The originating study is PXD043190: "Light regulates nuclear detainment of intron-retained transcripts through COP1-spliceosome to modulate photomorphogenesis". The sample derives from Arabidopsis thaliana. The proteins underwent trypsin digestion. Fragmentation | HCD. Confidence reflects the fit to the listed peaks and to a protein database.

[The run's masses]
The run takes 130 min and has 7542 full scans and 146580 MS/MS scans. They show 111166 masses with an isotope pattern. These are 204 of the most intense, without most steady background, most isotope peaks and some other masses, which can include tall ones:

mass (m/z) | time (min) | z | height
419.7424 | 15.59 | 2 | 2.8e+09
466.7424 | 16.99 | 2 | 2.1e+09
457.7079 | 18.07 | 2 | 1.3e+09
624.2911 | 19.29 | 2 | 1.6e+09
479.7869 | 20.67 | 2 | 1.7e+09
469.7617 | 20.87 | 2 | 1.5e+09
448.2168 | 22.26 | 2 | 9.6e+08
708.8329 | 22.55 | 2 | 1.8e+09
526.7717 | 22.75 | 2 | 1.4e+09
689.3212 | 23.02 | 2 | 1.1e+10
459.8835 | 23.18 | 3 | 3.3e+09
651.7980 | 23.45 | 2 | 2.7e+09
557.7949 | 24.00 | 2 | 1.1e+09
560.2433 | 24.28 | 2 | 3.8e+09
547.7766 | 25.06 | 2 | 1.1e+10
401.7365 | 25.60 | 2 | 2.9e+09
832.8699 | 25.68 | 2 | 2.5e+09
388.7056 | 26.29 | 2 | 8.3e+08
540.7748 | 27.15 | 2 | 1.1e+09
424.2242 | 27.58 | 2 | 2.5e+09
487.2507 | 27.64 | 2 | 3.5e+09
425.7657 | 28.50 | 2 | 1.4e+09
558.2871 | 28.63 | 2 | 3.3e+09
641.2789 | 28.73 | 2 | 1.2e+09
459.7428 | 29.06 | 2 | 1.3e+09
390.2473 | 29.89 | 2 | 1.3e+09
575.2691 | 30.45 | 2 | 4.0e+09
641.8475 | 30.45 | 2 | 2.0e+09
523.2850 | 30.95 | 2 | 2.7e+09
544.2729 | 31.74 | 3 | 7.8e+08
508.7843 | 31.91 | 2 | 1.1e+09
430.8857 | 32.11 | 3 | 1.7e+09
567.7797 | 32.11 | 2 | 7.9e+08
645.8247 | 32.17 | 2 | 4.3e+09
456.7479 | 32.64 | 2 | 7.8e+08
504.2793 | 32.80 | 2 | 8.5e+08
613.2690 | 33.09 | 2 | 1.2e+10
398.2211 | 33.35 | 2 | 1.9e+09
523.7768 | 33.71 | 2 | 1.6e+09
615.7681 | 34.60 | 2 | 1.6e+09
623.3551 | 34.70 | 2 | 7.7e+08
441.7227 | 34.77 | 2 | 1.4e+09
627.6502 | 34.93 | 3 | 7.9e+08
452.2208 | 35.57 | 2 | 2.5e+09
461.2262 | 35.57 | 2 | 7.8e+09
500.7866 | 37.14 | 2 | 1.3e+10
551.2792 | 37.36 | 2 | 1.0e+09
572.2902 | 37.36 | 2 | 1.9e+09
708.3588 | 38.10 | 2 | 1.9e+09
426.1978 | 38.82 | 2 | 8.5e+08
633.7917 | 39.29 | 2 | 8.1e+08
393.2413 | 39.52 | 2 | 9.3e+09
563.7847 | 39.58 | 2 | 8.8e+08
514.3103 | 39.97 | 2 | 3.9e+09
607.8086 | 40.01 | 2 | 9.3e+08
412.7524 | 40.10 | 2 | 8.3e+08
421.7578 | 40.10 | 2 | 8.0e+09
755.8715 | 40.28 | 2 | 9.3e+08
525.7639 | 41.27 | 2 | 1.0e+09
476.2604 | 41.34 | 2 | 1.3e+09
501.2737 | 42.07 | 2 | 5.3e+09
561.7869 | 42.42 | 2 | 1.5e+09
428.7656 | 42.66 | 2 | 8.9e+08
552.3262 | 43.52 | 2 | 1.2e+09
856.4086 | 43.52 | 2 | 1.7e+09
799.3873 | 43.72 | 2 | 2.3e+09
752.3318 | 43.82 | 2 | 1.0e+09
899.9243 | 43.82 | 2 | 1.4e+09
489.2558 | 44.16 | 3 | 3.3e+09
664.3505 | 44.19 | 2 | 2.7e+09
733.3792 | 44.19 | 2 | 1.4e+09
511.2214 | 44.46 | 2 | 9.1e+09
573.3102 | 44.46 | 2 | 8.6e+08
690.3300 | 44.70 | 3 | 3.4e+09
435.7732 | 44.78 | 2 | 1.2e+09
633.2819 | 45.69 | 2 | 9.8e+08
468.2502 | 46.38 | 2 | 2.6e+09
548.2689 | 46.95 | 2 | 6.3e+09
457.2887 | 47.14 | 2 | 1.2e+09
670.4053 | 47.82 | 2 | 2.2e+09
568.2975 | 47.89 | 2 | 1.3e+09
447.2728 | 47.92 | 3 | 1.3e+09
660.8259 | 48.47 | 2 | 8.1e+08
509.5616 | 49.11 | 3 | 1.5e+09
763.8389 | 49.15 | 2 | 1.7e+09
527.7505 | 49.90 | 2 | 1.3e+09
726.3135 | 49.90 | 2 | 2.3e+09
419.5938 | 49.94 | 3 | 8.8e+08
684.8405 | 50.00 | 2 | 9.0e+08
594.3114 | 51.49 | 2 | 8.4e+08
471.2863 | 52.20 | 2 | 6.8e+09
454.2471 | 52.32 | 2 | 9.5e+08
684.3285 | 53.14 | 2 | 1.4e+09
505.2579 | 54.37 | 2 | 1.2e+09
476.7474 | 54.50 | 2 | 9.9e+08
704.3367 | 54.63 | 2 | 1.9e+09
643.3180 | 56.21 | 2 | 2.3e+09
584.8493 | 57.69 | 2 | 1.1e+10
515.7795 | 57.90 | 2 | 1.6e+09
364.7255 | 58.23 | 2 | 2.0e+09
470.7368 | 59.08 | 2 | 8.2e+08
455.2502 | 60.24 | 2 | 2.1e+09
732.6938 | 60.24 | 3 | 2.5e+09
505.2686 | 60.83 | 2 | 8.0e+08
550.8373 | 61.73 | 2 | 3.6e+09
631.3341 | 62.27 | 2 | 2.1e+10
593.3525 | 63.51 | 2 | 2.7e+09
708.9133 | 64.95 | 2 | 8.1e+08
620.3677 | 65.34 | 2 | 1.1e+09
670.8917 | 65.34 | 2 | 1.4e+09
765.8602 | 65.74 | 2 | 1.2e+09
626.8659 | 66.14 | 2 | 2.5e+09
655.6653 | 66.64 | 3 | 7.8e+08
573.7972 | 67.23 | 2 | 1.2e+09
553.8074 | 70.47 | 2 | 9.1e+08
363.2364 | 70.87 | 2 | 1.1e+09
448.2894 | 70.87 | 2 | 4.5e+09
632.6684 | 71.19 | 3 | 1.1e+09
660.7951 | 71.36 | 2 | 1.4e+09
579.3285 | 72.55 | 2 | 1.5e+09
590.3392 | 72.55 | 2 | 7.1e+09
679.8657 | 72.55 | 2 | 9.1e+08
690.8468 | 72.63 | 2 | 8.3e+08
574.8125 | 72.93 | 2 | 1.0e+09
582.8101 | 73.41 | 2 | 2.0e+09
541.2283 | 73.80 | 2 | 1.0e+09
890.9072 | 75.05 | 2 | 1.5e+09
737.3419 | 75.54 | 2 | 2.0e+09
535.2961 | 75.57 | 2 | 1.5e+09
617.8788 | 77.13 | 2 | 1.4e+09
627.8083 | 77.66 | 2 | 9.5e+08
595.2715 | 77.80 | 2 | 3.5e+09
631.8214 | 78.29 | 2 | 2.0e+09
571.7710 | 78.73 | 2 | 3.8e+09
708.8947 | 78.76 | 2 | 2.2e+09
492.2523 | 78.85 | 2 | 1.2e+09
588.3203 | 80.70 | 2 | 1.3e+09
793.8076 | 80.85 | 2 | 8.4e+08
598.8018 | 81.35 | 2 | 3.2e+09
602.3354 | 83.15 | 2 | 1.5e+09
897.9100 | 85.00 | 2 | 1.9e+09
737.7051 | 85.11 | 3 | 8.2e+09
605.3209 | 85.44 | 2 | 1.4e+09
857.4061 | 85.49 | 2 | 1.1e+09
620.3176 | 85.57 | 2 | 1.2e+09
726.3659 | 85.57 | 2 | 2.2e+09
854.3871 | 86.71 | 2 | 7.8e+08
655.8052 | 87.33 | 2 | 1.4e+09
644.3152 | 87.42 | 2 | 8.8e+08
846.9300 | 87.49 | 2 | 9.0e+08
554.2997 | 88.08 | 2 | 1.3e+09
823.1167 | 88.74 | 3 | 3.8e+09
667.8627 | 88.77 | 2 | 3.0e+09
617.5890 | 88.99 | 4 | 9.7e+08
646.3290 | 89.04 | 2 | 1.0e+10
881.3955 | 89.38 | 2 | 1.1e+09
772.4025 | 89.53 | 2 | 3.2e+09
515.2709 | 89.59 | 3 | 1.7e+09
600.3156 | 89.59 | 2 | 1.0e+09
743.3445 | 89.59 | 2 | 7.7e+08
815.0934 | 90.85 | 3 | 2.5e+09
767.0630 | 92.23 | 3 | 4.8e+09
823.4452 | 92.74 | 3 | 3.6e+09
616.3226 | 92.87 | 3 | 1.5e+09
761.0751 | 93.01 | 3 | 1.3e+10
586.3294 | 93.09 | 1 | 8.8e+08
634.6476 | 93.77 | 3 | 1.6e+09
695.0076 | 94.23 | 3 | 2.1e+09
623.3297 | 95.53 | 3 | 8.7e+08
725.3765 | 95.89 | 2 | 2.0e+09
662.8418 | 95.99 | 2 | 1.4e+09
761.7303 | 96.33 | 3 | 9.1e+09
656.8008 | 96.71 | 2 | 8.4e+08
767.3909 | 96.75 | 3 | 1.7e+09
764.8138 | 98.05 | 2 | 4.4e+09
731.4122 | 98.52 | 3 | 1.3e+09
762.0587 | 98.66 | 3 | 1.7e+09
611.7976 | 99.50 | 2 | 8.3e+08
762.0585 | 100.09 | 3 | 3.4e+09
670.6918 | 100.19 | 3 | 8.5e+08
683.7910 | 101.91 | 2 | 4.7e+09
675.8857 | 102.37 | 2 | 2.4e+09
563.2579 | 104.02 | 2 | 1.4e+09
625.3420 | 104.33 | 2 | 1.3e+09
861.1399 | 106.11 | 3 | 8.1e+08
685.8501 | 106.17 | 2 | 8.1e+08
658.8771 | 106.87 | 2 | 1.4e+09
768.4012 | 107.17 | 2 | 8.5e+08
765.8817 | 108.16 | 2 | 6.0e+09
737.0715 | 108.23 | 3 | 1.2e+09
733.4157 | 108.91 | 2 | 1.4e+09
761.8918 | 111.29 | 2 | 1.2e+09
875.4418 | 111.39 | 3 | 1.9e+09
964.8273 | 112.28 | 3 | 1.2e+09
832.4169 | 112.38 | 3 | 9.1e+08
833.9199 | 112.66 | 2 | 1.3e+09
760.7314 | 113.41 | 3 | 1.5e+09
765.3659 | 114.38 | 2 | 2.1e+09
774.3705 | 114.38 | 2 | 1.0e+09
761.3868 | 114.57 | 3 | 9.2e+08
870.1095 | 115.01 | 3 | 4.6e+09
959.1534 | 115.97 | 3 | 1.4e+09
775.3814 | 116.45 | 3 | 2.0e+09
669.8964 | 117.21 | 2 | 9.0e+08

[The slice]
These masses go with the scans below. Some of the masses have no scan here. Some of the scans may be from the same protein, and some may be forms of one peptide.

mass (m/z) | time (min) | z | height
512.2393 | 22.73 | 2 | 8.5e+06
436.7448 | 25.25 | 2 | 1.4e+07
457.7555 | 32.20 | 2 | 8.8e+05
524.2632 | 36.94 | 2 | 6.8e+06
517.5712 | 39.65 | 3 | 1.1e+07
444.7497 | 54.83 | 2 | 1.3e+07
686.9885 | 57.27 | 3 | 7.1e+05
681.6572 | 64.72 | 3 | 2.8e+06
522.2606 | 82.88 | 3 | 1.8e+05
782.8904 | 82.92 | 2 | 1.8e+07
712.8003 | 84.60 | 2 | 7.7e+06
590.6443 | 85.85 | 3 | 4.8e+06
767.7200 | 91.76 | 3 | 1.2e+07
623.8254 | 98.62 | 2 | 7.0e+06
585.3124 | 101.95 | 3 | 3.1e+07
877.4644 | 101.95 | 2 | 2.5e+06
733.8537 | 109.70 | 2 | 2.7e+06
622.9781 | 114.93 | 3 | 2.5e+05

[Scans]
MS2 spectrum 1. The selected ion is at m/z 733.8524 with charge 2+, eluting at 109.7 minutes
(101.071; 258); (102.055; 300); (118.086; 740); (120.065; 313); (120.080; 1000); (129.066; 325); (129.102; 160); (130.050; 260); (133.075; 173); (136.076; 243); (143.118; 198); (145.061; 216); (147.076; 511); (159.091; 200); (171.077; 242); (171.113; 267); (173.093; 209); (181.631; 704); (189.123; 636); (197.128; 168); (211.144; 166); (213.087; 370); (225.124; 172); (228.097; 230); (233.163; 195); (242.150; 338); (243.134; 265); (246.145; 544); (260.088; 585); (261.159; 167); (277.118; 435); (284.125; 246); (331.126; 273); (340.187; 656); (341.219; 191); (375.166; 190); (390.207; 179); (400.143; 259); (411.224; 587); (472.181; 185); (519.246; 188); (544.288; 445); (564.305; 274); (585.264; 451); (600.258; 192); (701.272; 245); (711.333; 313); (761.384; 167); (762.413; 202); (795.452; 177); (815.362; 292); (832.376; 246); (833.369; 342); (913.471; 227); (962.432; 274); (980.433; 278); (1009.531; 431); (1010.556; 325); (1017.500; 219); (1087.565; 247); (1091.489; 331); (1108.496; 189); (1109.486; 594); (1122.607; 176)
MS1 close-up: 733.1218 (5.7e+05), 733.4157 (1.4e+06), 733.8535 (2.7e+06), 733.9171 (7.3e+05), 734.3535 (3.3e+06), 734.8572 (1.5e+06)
Suggested sequence: SGDASATELFELGAV (confidence 99%)
Assigned peaks: 102.06 -> imm. E; 118.09 -> y1+; 120.08 -> imm. F; 145.06 -> b2+; 171.11 -> y2-H2O+; 189.12 -> y2+; 242.15 -> LGA internal; 246.15 -> y3+; 260.09 -> b3+; 331.13 -> b4+; 341.22 -> y4-H2O+; 400.14 -> b5-H2O+; 519.25 -> ELFE internal; 701.27 -> b8-H2O+; 832.38 -> b9+; 1108.50 -> b11+

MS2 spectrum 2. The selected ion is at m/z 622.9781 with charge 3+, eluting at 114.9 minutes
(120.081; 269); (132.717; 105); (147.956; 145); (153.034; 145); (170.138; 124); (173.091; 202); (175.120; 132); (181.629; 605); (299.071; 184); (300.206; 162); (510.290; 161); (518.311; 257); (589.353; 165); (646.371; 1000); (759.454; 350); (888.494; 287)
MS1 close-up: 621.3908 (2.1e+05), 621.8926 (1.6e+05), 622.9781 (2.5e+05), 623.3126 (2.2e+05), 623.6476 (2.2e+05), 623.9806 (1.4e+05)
Relative to scan 1, the neutral mass is about 400.22 Da heavier. Moved by the same mass: that scan's y1+ to 518.31 (y4+ here), y2+ to 589.35 (y5+ here), y3+ to 646.37 (y6+ here).
Suggested sequence: SGDASATELFELGAVMLR (confidence 90%)
Assigned peaks: 120.08 -> imm. F; 173.09 -> AT internal; 175.12 -> y1+; 518.31 -> y4+; 589.35 -> y5+; 646.37 -> y6+; 759.45 -> y7+; 888.49 -> y8+

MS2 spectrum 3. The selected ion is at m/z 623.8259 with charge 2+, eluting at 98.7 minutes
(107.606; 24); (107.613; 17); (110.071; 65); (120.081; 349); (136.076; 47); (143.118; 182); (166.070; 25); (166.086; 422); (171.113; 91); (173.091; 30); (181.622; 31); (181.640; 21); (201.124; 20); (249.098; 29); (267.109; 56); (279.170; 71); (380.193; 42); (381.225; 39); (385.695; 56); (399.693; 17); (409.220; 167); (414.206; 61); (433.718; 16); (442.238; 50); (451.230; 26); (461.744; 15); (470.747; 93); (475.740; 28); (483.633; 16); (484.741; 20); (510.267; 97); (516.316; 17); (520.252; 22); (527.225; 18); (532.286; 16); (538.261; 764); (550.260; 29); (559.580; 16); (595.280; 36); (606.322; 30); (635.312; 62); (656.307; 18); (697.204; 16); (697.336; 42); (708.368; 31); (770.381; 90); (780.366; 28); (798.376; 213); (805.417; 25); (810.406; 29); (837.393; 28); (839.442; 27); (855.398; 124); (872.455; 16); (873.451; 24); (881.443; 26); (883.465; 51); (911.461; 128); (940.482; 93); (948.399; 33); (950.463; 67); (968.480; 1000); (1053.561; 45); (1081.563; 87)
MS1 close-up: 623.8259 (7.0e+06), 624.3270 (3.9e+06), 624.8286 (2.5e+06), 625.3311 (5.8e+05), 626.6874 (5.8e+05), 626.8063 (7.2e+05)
Suggested sequence: SALHEPYLGIF (confidence 99%)
Assigned peaks: 110.07 -> imm. H; 120.08 -> imm. F; 136.08 -> imm. Y; 143.12 -> LG-CO internal; 166.09 -> y1+; 171.11 -> LG internal; 249.10 -> HE-H2O internal; 267.11 -> HE internal; 279.17 -> y2+; 380.19 -> LHE internal; 381.23 -> a4+; 399.69 -> b7++; 409.22 -> b4+; 451.23 -> ALHE internal; 475.74 -> b9-H2O++; 484.74 -> b9++; 510.27 -> a5+; 520.25 -> b5-H2O+; 527.23 -> HEPY internal; 532.29 -> b10-H2O++; 538.26 -> b5+; 635.31 -> b6+; 770.38 -> a7+; 780.37 -> b7-H2O+; 798.38 -> b7+; 883.47 -> a8+; 911.46 -> b8+; 940.48 -> a9+; 950.46 -> b9-H2O+; 968.48 -> b9+; 1081.56 -> b10+

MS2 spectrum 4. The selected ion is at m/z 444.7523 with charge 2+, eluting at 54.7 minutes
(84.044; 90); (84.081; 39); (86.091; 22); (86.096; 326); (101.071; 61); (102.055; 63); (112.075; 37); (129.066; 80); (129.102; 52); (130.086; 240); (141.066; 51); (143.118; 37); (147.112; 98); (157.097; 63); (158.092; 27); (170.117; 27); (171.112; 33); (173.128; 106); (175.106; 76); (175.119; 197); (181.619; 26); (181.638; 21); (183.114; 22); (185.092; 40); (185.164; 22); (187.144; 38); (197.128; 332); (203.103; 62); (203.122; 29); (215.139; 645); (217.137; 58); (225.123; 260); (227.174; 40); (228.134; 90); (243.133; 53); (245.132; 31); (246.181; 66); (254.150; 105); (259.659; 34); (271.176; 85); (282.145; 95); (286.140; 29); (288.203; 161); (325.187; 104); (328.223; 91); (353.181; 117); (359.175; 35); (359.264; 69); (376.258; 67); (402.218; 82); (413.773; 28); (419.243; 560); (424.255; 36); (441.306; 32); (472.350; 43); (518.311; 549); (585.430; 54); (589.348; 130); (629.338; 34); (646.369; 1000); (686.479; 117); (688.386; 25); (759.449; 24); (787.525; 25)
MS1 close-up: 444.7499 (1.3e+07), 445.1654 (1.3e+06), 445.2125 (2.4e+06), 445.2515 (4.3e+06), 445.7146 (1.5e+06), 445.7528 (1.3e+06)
Against scan 2, this peptide measures about 978.42 Da lighter. Recurring here: that scan's y1+, y4+, y5+, y6+ and y7+.
Suggested sequence: ELGAVMLR (confidence 99%)
Assigned peaks: 84.04 -> imm. E-H2O; 86.10 -> imm. L/I; 101.07 -> GA-CO internal; 102.06 -> a1+; 129.07 -> GA internal; 143.12 -> LG-CO internal; 158.09 -> y1-NH3+; 171.11 -> LG internal; 175.12 -> y1+; 215.14 -> a2+; 217.14 -> ML-CO internal; 225.12 -> b2-H2O+; 228.13 -> GAV internal; 243.13 -> b2+; 245.13 -> ML internal; 259.66 -> y4++; 271.18 -> y2-NH3+; 282.15 -> b3-H2O+; 288.20 -> y2+; 353.18 -> b4-H2O+; 359.18 -> GAVM internal; 402.22 -> y3-NH3+; 419.24 -> y3+; 518.31 -> y4+; 589.35 -> y5+; 629.34 -> y6-NH3+; 646.37 -> y6+; 759.45 -> y7+

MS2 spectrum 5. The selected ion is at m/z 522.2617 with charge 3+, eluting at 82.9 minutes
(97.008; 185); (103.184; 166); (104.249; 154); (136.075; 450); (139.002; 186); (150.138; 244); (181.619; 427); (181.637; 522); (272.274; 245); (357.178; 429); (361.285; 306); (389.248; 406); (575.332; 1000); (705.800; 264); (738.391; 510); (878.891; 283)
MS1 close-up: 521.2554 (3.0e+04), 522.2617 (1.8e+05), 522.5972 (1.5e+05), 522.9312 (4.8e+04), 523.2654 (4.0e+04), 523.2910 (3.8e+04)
Suggested sequence: IENINDQYWTLR (confidence 90%)
Assigned peaks: 136.08 -> imm. Y; 357.18 -> b3+; 389.25 -> y3+; 575.33 -> y4+; 738.39 -> y5+

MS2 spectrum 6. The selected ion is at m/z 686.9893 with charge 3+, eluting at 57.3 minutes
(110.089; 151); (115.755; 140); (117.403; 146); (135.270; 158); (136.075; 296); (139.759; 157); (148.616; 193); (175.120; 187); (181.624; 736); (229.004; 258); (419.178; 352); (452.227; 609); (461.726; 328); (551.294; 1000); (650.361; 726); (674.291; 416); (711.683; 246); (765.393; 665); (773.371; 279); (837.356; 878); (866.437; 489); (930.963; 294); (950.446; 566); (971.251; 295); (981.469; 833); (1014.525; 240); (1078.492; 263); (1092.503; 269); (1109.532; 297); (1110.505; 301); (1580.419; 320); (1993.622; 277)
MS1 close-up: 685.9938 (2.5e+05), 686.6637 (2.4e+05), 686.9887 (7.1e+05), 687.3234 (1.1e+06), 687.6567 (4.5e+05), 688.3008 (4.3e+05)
Suggested sequence: SM(ox)GRPEYLQDTDVVYNR (confidence 99%)
Assigned peaks: 136.08 -> imm. Y; 175.12 -> y1+; 419.18 -> b7++; 452.23 -> y3+; 551.29 -> y4+; 650.36 -> y5+; 674.29 -> b6+; 765.39 -> y6+; 837.36 -> b7+; 866.44 -> y7+; 950.45 -> b8+; 981.47 -> y8+; 1078.49 -> b9+; 1092.50 -> y9-NH3+; 1109.53 -> y9+

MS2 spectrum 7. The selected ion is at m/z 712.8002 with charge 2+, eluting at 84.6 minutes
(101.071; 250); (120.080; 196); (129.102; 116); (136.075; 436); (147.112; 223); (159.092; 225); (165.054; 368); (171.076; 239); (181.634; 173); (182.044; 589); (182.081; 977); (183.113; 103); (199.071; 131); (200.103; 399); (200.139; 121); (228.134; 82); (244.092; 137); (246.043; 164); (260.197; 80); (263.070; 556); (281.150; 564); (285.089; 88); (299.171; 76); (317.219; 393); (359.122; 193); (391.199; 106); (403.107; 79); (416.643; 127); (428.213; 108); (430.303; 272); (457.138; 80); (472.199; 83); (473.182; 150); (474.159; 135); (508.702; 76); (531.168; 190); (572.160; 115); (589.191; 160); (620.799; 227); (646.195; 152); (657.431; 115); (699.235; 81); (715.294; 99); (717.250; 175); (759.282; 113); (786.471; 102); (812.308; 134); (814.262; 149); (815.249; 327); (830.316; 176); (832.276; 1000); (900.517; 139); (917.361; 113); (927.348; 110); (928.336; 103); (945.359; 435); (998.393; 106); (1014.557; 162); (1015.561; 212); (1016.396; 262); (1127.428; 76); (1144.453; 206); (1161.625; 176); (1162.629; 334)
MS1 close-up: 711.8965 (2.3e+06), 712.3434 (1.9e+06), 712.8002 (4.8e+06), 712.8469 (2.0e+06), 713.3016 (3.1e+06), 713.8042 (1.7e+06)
Suggested sequence: WDGDDQDLAQVY (confidence 99%)
Assigned peaks: 101.07 -> imm. Q; 136.08 -> imm. Y; 159.09 -> imm. W; 182.08 -> y1+; 281.15 -> y2+; 299.17 -> AQV internal; 359.12 -> DDQ internal; 391.20 -> y3-H2O+; 403.11 -> DGDD internal; 428.21 -> QDLA internal; 474.16 -> b4+; 589.19 -> b5+; 699.24 -> b6-H2O+; 717.25 -> b6+; 814.26 -> b7-H2O+; 815.25 -> b7-NH3+; 832.28 -> b7+; 917.36 -> a8+; 927.35 -> b8-H2O+; 928.34 -> b8-NH3+; 945.36 -> b8+; 998.39 -> b9-H2O+; 1016.40 -> b9+; 1127.43 -> b10-NH3+; 1144.45 -> b10+

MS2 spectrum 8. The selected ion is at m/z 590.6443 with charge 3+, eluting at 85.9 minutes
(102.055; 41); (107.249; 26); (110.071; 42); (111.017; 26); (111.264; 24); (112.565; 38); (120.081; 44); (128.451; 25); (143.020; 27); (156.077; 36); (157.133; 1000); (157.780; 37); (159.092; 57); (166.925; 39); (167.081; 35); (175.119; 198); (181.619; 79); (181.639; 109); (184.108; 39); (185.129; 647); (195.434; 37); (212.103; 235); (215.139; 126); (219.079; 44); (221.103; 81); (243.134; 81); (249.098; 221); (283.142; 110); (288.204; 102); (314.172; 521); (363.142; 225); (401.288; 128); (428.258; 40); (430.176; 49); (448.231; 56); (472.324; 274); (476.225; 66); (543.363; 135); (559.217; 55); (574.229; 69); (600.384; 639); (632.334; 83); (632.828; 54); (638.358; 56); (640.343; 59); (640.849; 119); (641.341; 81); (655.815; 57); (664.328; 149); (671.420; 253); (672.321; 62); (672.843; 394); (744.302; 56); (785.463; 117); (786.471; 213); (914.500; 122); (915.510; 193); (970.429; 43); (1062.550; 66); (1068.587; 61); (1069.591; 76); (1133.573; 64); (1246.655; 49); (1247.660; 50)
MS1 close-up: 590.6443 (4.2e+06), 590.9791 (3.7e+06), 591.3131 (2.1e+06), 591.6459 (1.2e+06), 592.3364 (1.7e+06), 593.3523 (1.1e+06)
Suggested sequence: AIELPNAM(ox)ENAGAALIR (confidence 99%)
Assigned peaks: 102.06 -> imm. E; 157.13 -> a2+; 175.12 -> y1+; 184.11 -> PN-CO internal; 185.13 -> b2+; 212.10 -> PN internal; 215.14 -> IE-CO internal; 219.08 -> AM(ox) internal; 243.13 -> IE internal; 283.14 -> PNA internal; 288.20 -> y2+; 314.17 -> b3+; 401.29 -> y3+; 430.18 -> PNAM(ox) internal; 472.32 -> y4+; 543.36 -> y5+; 559.22 -> PNAM(ox)E internal; 600.38 -> y6+; 638.36 -> b6+; 671.42 -> y7+; 785.46 -> y8+; 914.50 -> y9+; 1068.59 -> y11-CH4SO+; 1069.59 -> y11-CH4SO+ iso1

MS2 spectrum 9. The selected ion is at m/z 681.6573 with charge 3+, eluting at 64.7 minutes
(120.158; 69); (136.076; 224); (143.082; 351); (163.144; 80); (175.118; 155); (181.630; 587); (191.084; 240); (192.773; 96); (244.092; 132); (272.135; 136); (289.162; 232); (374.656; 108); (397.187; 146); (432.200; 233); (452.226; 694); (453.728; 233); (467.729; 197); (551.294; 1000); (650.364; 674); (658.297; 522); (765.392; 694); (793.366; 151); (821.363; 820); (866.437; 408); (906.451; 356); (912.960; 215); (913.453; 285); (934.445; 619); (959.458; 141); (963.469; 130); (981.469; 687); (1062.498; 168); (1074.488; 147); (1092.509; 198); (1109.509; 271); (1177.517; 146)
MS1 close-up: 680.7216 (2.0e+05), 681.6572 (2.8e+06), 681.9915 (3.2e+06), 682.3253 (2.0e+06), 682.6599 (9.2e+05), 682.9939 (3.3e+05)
Compared with scan 6, the neutral mass is about 16.00 Da lighter. Shared peaks include that scan's y1+, y3+, y4+, y5+, y6+, y7+, y8+ and y9+. Shifted by that mass: scan 6's b6+ to 658.30, b7+ to 821.36, b8+ to 934.45, b9+ to 1062.50.
Suggested sequence: SMGRPEYLQDTDVVYNR (confidence 99%)
Assigned peaks: 136.08 -> imm. Y; 175.12 -> y1+; 191.08 -> a2+; 244.09 -> QD internal; 272.14 -> y2-NH3+; 289.16 -> y2+; 432.20 -> b4+; 452.23 -> y3+; 467.73 -> b8++; 551.29 -> y4+; 650.36 -> y5+; 658.30 -> b6+; 765.39 -> y6+; 793.37 -> a7+; 821.36 -> b7+; 866.44 -> y7+; 906.45 -> a8+; 912.96 -> y15++; 913.45 -> y15++ iso1; 934.45 -> b8+; 963.47 -> y8-H2O+; 981.47 -> y8+; 1062.50 -> b9+; 1092.51 -> y9-NH3+; 1109.51 -> y9+; 1177.52 -> b10+

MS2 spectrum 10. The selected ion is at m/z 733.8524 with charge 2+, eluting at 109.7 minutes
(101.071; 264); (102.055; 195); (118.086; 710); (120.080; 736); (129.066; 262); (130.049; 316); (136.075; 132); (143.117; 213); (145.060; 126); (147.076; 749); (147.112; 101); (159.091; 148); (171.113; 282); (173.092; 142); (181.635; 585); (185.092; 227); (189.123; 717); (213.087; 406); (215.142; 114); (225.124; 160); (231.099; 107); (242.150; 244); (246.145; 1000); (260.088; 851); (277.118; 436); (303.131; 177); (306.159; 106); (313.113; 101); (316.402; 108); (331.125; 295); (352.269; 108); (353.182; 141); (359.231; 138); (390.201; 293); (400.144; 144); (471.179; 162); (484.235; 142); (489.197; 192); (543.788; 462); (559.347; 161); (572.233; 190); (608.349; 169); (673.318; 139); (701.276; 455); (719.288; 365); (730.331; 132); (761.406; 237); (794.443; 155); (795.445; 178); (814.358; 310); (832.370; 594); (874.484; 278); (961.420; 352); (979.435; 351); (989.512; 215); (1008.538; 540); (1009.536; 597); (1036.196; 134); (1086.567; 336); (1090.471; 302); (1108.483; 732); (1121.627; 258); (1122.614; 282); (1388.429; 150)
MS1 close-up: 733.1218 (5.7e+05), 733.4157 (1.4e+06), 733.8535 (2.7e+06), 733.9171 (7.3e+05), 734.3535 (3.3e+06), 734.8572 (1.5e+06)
Same precursor as scan 1 and at about the same time. The peaks in common include scan 1's b2+, b3+, b4+, b9+, b11+, y1+, y2+ and y3+.
Suggested sequence: SGDASATELFELGAV (confidence 99%)
Assigned peaks: 101.07 -> GA-CO internal; 102.06 -> imm. E; 118.09 -> y1+; 120.08 -> imm. F; 129.07 -> GA internal; 145.06 -> b2+; 171.11 -> y2-H2O+; 173.09 -> AT internal; 189.12 -> y2+; 213.09 -> TE-H2O internal; 231.10 -> TE internal; 242.15 -> LGA internal; 246.15 -> y3+; 260.09 -> b3+; 277.12 -> FE internal; 303.13 -> a4+; 313.11 -> b4-H2O+; 331.13 -> b4+; 359.23 -> y4+; 390.20 -> ELF internal; 400.14 -> b5-H2O+; 471.18 -> b6-H2O+; 489.20 -> b6+; 572.23 -> b7-H2O+; 701.28 -> b8-H2O+; 719.29 -> b8+; 814.36 -> b9-H2O+; 832.37 -> b9+; 961.42 -> b10-H2O+; 979.44 -> b10+; 1090.47 -> b11-H2O+; 1108.48 -> b11+

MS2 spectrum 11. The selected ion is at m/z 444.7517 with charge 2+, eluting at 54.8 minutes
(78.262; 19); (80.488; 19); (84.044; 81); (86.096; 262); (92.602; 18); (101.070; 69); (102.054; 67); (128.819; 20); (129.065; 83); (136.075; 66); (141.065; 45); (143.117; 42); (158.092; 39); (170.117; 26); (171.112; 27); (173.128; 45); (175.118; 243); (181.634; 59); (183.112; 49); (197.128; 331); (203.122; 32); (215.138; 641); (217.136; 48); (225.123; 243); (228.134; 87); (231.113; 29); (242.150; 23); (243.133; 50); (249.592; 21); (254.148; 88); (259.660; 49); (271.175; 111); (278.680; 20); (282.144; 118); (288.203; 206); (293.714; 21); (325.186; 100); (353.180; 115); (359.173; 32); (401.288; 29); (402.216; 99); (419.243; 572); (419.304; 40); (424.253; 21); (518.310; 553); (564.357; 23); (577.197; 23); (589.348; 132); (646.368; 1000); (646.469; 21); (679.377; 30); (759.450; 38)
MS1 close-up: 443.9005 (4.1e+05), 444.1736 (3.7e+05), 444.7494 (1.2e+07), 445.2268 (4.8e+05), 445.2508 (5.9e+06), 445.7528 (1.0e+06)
Same precursor as scan 4 and at about the same time. Shared peaks include scan 4's y1+, y2+, y3+, y4+, y4++, y5+, y6+ and y7+.
Suggested sequence: ELGAVMLR (confidence 99%)
Assigned peaks: 84.04 -> imm. E-H2O; 86.10 -> imm. L/I; 101.07 -> GA-CO internal; 102.05 -> a1+; 129.07 -> GA internal; 143.12 -> LG-CO internal; 158.09 -> y1-NH3+; 171.11 -> LG internal; 175.12 -> y1+; 203.12 -> VM-CO internal; 215.14 -> a2+; 225.12 -> b2-H2O+; 228.13 -> GAV internal; 231.11 -> VM internal; 242.15 -> LGA internal; 243.13 -> b2+; 259.66 -> y4++; 271.18 -> y2-NH3+; 282.14 -> b3-H2O+; 288.20 -> y2+; 353.18 -> b4-H2O+; 359.17 -> GAVM internal; 402.22 -> y3-NH3+; 419.24 -> y3+; 518.31 -> y4+; 589.35 -> y5+; 646.37 -> y6+; 759.45 -> y7+

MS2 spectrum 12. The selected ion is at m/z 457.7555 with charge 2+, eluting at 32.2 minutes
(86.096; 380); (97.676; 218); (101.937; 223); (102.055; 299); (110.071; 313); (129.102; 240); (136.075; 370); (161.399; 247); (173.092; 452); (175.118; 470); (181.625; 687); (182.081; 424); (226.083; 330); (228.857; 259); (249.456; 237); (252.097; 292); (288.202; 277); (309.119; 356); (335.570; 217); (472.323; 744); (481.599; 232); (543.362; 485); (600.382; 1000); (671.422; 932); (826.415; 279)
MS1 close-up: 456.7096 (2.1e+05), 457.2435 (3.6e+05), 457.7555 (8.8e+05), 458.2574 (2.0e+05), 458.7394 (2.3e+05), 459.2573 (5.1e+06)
Against scan 8, this peptide measures about 855.41 Da lighter. The peaks in common include that scan's y1+, y2+, y4+, y5+, y6+ and y7+.
Suggested sequence: ENAGAALIR (confidence 99%)
Assigned peaks: 86.10 -> imm. L/I; 102.06 -> a1+; 175.12 -> y1+; 226.08 -> b2-H2O+; 288.20 -> y2+; 472.32 -> y4+; 543.36 -> y5+; 600.38 -> y6+; 671.42 -> y7+

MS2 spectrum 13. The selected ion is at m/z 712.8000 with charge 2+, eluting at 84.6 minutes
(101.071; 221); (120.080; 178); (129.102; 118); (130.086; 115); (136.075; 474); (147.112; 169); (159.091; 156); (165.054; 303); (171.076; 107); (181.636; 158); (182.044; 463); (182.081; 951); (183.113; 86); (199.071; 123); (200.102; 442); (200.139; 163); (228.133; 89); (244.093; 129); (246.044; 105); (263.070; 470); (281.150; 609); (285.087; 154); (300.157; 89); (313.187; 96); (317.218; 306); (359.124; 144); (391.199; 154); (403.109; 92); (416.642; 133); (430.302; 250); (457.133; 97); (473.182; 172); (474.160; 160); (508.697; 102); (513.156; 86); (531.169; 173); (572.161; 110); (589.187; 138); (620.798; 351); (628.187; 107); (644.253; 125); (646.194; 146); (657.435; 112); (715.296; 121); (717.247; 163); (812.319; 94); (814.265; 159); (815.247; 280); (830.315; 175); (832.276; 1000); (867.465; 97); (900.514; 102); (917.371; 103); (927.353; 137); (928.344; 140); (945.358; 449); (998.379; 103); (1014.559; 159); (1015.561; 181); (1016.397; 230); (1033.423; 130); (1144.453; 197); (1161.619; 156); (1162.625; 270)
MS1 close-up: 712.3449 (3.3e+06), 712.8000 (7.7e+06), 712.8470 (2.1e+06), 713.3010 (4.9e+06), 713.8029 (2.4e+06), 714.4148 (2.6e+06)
Same precursor as scan 7 and at about the same time. Shared peaks include that scan's b5+, b6+, b7+, b8+, b9+, b10+, y1+ and y2+.
Suggested sequence: WDGDDQDLAQVY (confidence 99%)
Assigned peaks: 101.07 -> imm. Q; 136.08 -> imm. Y; 159.09 -> imm. W; 182.08 -> y1+; 281.15 -> y2+; 300.16 -> DLA internal; 313.19 -> LAQ internal; 391.20 -> y3-H2O+; 403.11 -> DGDD internal; 474.16 -> b4+; 589.19 -> b5+; 717.25 -> b6+; 814.27 -> b7-H2O+; 815.25 -> b7-NH3+; 832.28 -> b7+; 927.35 -> b8-H2O+; 928.34 -> b8-NH3+; 945.36 -> b8+; 998.38 -> b9-H2O+; 1016.40 -> b9+; 1144.45 -> b10+

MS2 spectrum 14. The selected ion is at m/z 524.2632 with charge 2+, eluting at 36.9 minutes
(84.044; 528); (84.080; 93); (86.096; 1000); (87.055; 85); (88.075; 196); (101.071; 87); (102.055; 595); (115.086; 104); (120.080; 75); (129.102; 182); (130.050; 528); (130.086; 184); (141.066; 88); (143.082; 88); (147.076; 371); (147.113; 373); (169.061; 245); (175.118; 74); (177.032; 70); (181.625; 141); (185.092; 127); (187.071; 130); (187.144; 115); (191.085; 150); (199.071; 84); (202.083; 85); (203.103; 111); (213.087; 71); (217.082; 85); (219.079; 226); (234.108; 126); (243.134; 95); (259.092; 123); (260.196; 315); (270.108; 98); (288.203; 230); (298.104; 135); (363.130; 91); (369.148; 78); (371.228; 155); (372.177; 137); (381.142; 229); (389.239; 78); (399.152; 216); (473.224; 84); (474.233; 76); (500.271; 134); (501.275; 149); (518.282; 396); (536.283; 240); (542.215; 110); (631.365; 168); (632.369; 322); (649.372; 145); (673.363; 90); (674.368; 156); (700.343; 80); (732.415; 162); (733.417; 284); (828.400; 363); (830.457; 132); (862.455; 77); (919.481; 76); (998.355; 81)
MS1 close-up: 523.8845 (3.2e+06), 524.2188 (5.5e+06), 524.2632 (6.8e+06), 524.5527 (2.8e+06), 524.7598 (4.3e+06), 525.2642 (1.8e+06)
Suggested sequence: EGETLEEIK (confidence 99%)
Assigned peaks: 84.04 -> imm. E-H2O; 84.08 -> imm. K-NH3; 86.10 -> imm. L/I; 102.06 -> a1+; 129.10 -> y1-H2O+; 130.09 -> y1-NH3+; 147.11 -> y1+; 169.06 -> b2-H2O+; 187.07 -> b2+; 260.20 -> y2+; 298.10 -> b3-H2O+; 371.23 -> y3-H2O+; 372.18 -> LEE internal; 389.24 -> y3+; 399.15 -> b4-H2O+; 473.22 -> ETLE internal; 500.27 -> y4-H2O+; 518.28 -> y4+; 631.37 -> y5+; 732.42 -> y6+

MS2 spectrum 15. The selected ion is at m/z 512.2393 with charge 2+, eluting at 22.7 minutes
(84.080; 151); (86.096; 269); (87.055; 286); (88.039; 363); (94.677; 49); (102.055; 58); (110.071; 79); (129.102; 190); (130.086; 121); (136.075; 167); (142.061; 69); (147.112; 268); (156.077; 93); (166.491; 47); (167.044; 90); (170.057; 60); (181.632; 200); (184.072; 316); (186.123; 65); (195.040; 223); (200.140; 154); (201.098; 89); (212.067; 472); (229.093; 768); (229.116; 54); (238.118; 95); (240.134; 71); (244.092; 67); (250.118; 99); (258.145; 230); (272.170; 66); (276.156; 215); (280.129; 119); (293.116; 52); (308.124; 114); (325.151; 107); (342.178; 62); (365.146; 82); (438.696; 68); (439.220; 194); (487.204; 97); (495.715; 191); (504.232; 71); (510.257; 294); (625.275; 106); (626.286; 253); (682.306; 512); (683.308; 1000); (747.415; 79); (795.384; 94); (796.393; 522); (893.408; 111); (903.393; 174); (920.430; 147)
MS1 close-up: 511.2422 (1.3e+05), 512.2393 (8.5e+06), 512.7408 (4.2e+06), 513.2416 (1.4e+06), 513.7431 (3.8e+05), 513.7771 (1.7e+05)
Suggested sequence: NNLGDAYEK (confidence 99%)
Assigned peaks: 84.08 -> imm. K-NH3; 86.10 -> imm. L/I; 87.06 -> a1+; 88.04 -> imm. D; 102.06 -> imm. E; 129.10 -> y1-H2O+; 130.09 -> y1-NH3+; 136.08 -> imm. Y; 147.11 -> y1+; 201.10 -> a2+; 212.07 -> b2-NH3+; 229.09 -> b2+; 244.09 -> GDA internal; 258.15 -> y2-H2O+; 276.16 -> y2+; 293.12 -> YE internal; 325.15 -> b3-NH3+; 342.18 -> b3+; 439.22 -> y3+; 510.26 -> y4+; 682.31 -> y6+; 795.38 -> y7+

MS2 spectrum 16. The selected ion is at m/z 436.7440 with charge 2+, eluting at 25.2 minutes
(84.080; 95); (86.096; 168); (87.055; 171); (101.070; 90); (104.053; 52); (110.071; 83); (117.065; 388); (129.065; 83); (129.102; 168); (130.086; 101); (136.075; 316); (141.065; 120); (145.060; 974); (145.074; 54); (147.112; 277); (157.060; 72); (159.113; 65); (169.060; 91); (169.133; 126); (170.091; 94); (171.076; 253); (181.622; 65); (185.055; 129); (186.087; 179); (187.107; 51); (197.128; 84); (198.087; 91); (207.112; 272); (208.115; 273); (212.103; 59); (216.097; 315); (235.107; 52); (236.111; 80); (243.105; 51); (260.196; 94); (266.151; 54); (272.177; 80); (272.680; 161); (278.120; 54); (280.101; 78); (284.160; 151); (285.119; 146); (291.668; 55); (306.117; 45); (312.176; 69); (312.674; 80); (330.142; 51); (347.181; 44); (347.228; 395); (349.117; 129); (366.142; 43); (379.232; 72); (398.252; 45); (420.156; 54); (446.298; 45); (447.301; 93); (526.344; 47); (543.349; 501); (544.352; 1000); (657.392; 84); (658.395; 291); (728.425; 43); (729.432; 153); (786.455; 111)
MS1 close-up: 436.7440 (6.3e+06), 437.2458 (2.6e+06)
Suggested sequence: SGANPVSLK (confidence 99%)
Assigned peaks: 84.08 -> imm. K-NH3; 86.10 -> imm. L/I; 87.06 -> imm. N; 117.07 -> a2+; 129.10 -> y1-H2O+; 130.09 -> y1-NH3+; 145.06 -> b2+; 147.11 -> y1+; 198.09 -> b3-H2O+; 216.10 -> b3+; 260.20 -> y2+; 266.15 -> PVS-H2O internal; 272.18 -> y5++; 284.16 -> PVS internal; 330.14 -> b4+; 347.23 -> y3+; 446.30 -> y4+; 543.35 -> y5+; 657.39 -> y6+; 728.43 -> y7+

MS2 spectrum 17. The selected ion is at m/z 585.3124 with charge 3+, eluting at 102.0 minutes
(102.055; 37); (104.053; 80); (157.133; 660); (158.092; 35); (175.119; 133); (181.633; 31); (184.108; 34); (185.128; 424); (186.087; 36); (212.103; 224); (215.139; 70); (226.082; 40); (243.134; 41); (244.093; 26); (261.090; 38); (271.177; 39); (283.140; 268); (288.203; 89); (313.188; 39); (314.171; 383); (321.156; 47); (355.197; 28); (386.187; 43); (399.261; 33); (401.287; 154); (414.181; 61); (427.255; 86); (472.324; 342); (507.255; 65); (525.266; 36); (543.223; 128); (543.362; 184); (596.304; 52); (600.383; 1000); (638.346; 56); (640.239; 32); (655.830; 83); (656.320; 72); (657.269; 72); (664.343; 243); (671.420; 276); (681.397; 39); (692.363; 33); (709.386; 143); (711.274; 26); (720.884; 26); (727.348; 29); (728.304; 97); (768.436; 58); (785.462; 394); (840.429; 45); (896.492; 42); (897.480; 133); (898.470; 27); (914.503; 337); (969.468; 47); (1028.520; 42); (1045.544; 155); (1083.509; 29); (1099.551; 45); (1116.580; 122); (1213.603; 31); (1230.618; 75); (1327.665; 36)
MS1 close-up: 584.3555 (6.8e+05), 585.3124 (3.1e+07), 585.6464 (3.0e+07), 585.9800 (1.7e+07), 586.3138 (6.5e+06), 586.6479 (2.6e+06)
Compared with scan 8, this peptide measures about 16.00 Da lighter. The peaks in common include that scan's y2+, y3+, y4+, y5+, y6+, y7+, y8+ and y9+.
Suggested sequence: AIELPNAMENAGAALIR (confidence 99%)
Assigned peaks: 102.06 -> imm. E; 104.05 -> imm. M; 157.13 -> a2+; 158.09 -> y1-NH3+; 175.12 -> y1+; 184.11 -> PN-CO internal; 185.13 -> b2+; 186.09 -> NA internal; 212.10 -> PN internal; 215.14 -> IE-CO internal; 226.08 -> EN-H2O internal; 243.13 -> IE internal; 244.09 -> EN internal; 261.09 -> ME internal; 271.18 -> y2-NH3+; 283.14 -> PNA internal; 288.20 -> y2+; 313.19 -> GAAL internal; 314.17 -> b3+; 399.26 -> a4+; 401.29 -> y3+; 414.18 -> PNAM internal; 427.26 -> b4+; 472.32 -> y4+; 543.22 -> PNAME internal; 543.36 -> y5+; 600.38 -> y6+; 638.35 -> b6+; 655.83 -> y13-NH3++; 657.27 -> PNAMEN internal; 664.34 -> y13++; 671.42 -> y7+; 681.40 -> a7+; 692.36 -> b7-NH3+; 709.39 -> b7+; 720.88 -> y14++; 768.44 -> y8-NH3+; 785.46 -> y8+; 840.43 -> b8+; 896.49 -> y9-H2O+; 897.48 -> y9-NH3+; 914.50 -> y9+; 969.47 -> b9+; 1028.52 -> y10-NH3+; 1045.54 -> y10+; 1083.51 -> b10+; 1099.55 -> y11-NH3+; 1116.58 -> y11+; 1213.60 -> y12-NH3+; 1230.62 -> y12+; 1327.67 -> y13+

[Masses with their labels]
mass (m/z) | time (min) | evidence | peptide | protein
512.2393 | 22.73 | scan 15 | NNLGDAYEK | PYG7
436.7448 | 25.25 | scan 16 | SGANPVSLK | CPN60A1
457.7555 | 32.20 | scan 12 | ENAGAALIR | CPN60A1
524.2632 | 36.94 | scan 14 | EGETLEEIK | UBP12 (or a close relative)
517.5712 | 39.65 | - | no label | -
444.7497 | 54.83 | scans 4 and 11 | ELGAVMLR | PYG7
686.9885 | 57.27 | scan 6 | SM(ox)GRPEYLQDTDVVYNR | UBP12
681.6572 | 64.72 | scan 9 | SMGRPEYLQDTDVVYNR | UBP12
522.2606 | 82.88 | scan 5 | IENINDQYWTLR | UBP12 (or a close relative)
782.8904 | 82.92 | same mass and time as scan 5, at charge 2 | IENINDQYWTLR | UBP12 (or a close relative)
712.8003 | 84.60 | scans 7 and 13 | WDGDDQDLAQVY | PYG7
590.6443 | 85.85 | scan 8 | AIELPNAM(ox)ENAGAALIR | CPN60A1
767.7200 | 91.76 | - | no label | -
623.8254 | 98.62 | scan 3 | SALHEPYLGIF | Leucine-rich repeat-containing N-terminal plant-type domain-containing protein (A0A654F948)
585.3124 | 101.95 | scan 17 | AIELPNAMENAGAALIR | CPN60A1
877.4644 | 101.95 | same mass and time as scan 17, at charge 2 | AIELPNAMENAGAALIR | CPN60A1
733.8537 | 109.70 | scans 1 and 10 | SGDASATELFELGAV | PYG7
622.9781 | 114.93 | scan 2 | SGDASATELFELGAVMLR | PYG7

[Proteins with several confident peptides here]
- Scans 1, 2, 4, 7, 10, 11, 13 and 15: 5 peptides of Tetratricopeptide repeat domain-containing protein PYG7, chloroplastic (PYG7, B9DHG0). These scans cover residues 163-180, 198-209 and 244-252 of its 301 residues.
- Scans 5, 6, 9 and 14: 3 peptides of Ubiquitin C-terminal hydrolase 12 (UBP12, Q9FPT1). These scans cover residues 968-979, 1025-1033 and 1056-1072 of its 1116 residues. 2 of the peptides could also come from a close relative.
- Scans 8, 12, 16 and 17: 3 peptides of Chaperonin 60 subunit alpha 1, chloroplastic (CPN60A1, P21238). These scans cover residues 103-119 and 153-161 of its 586 residues.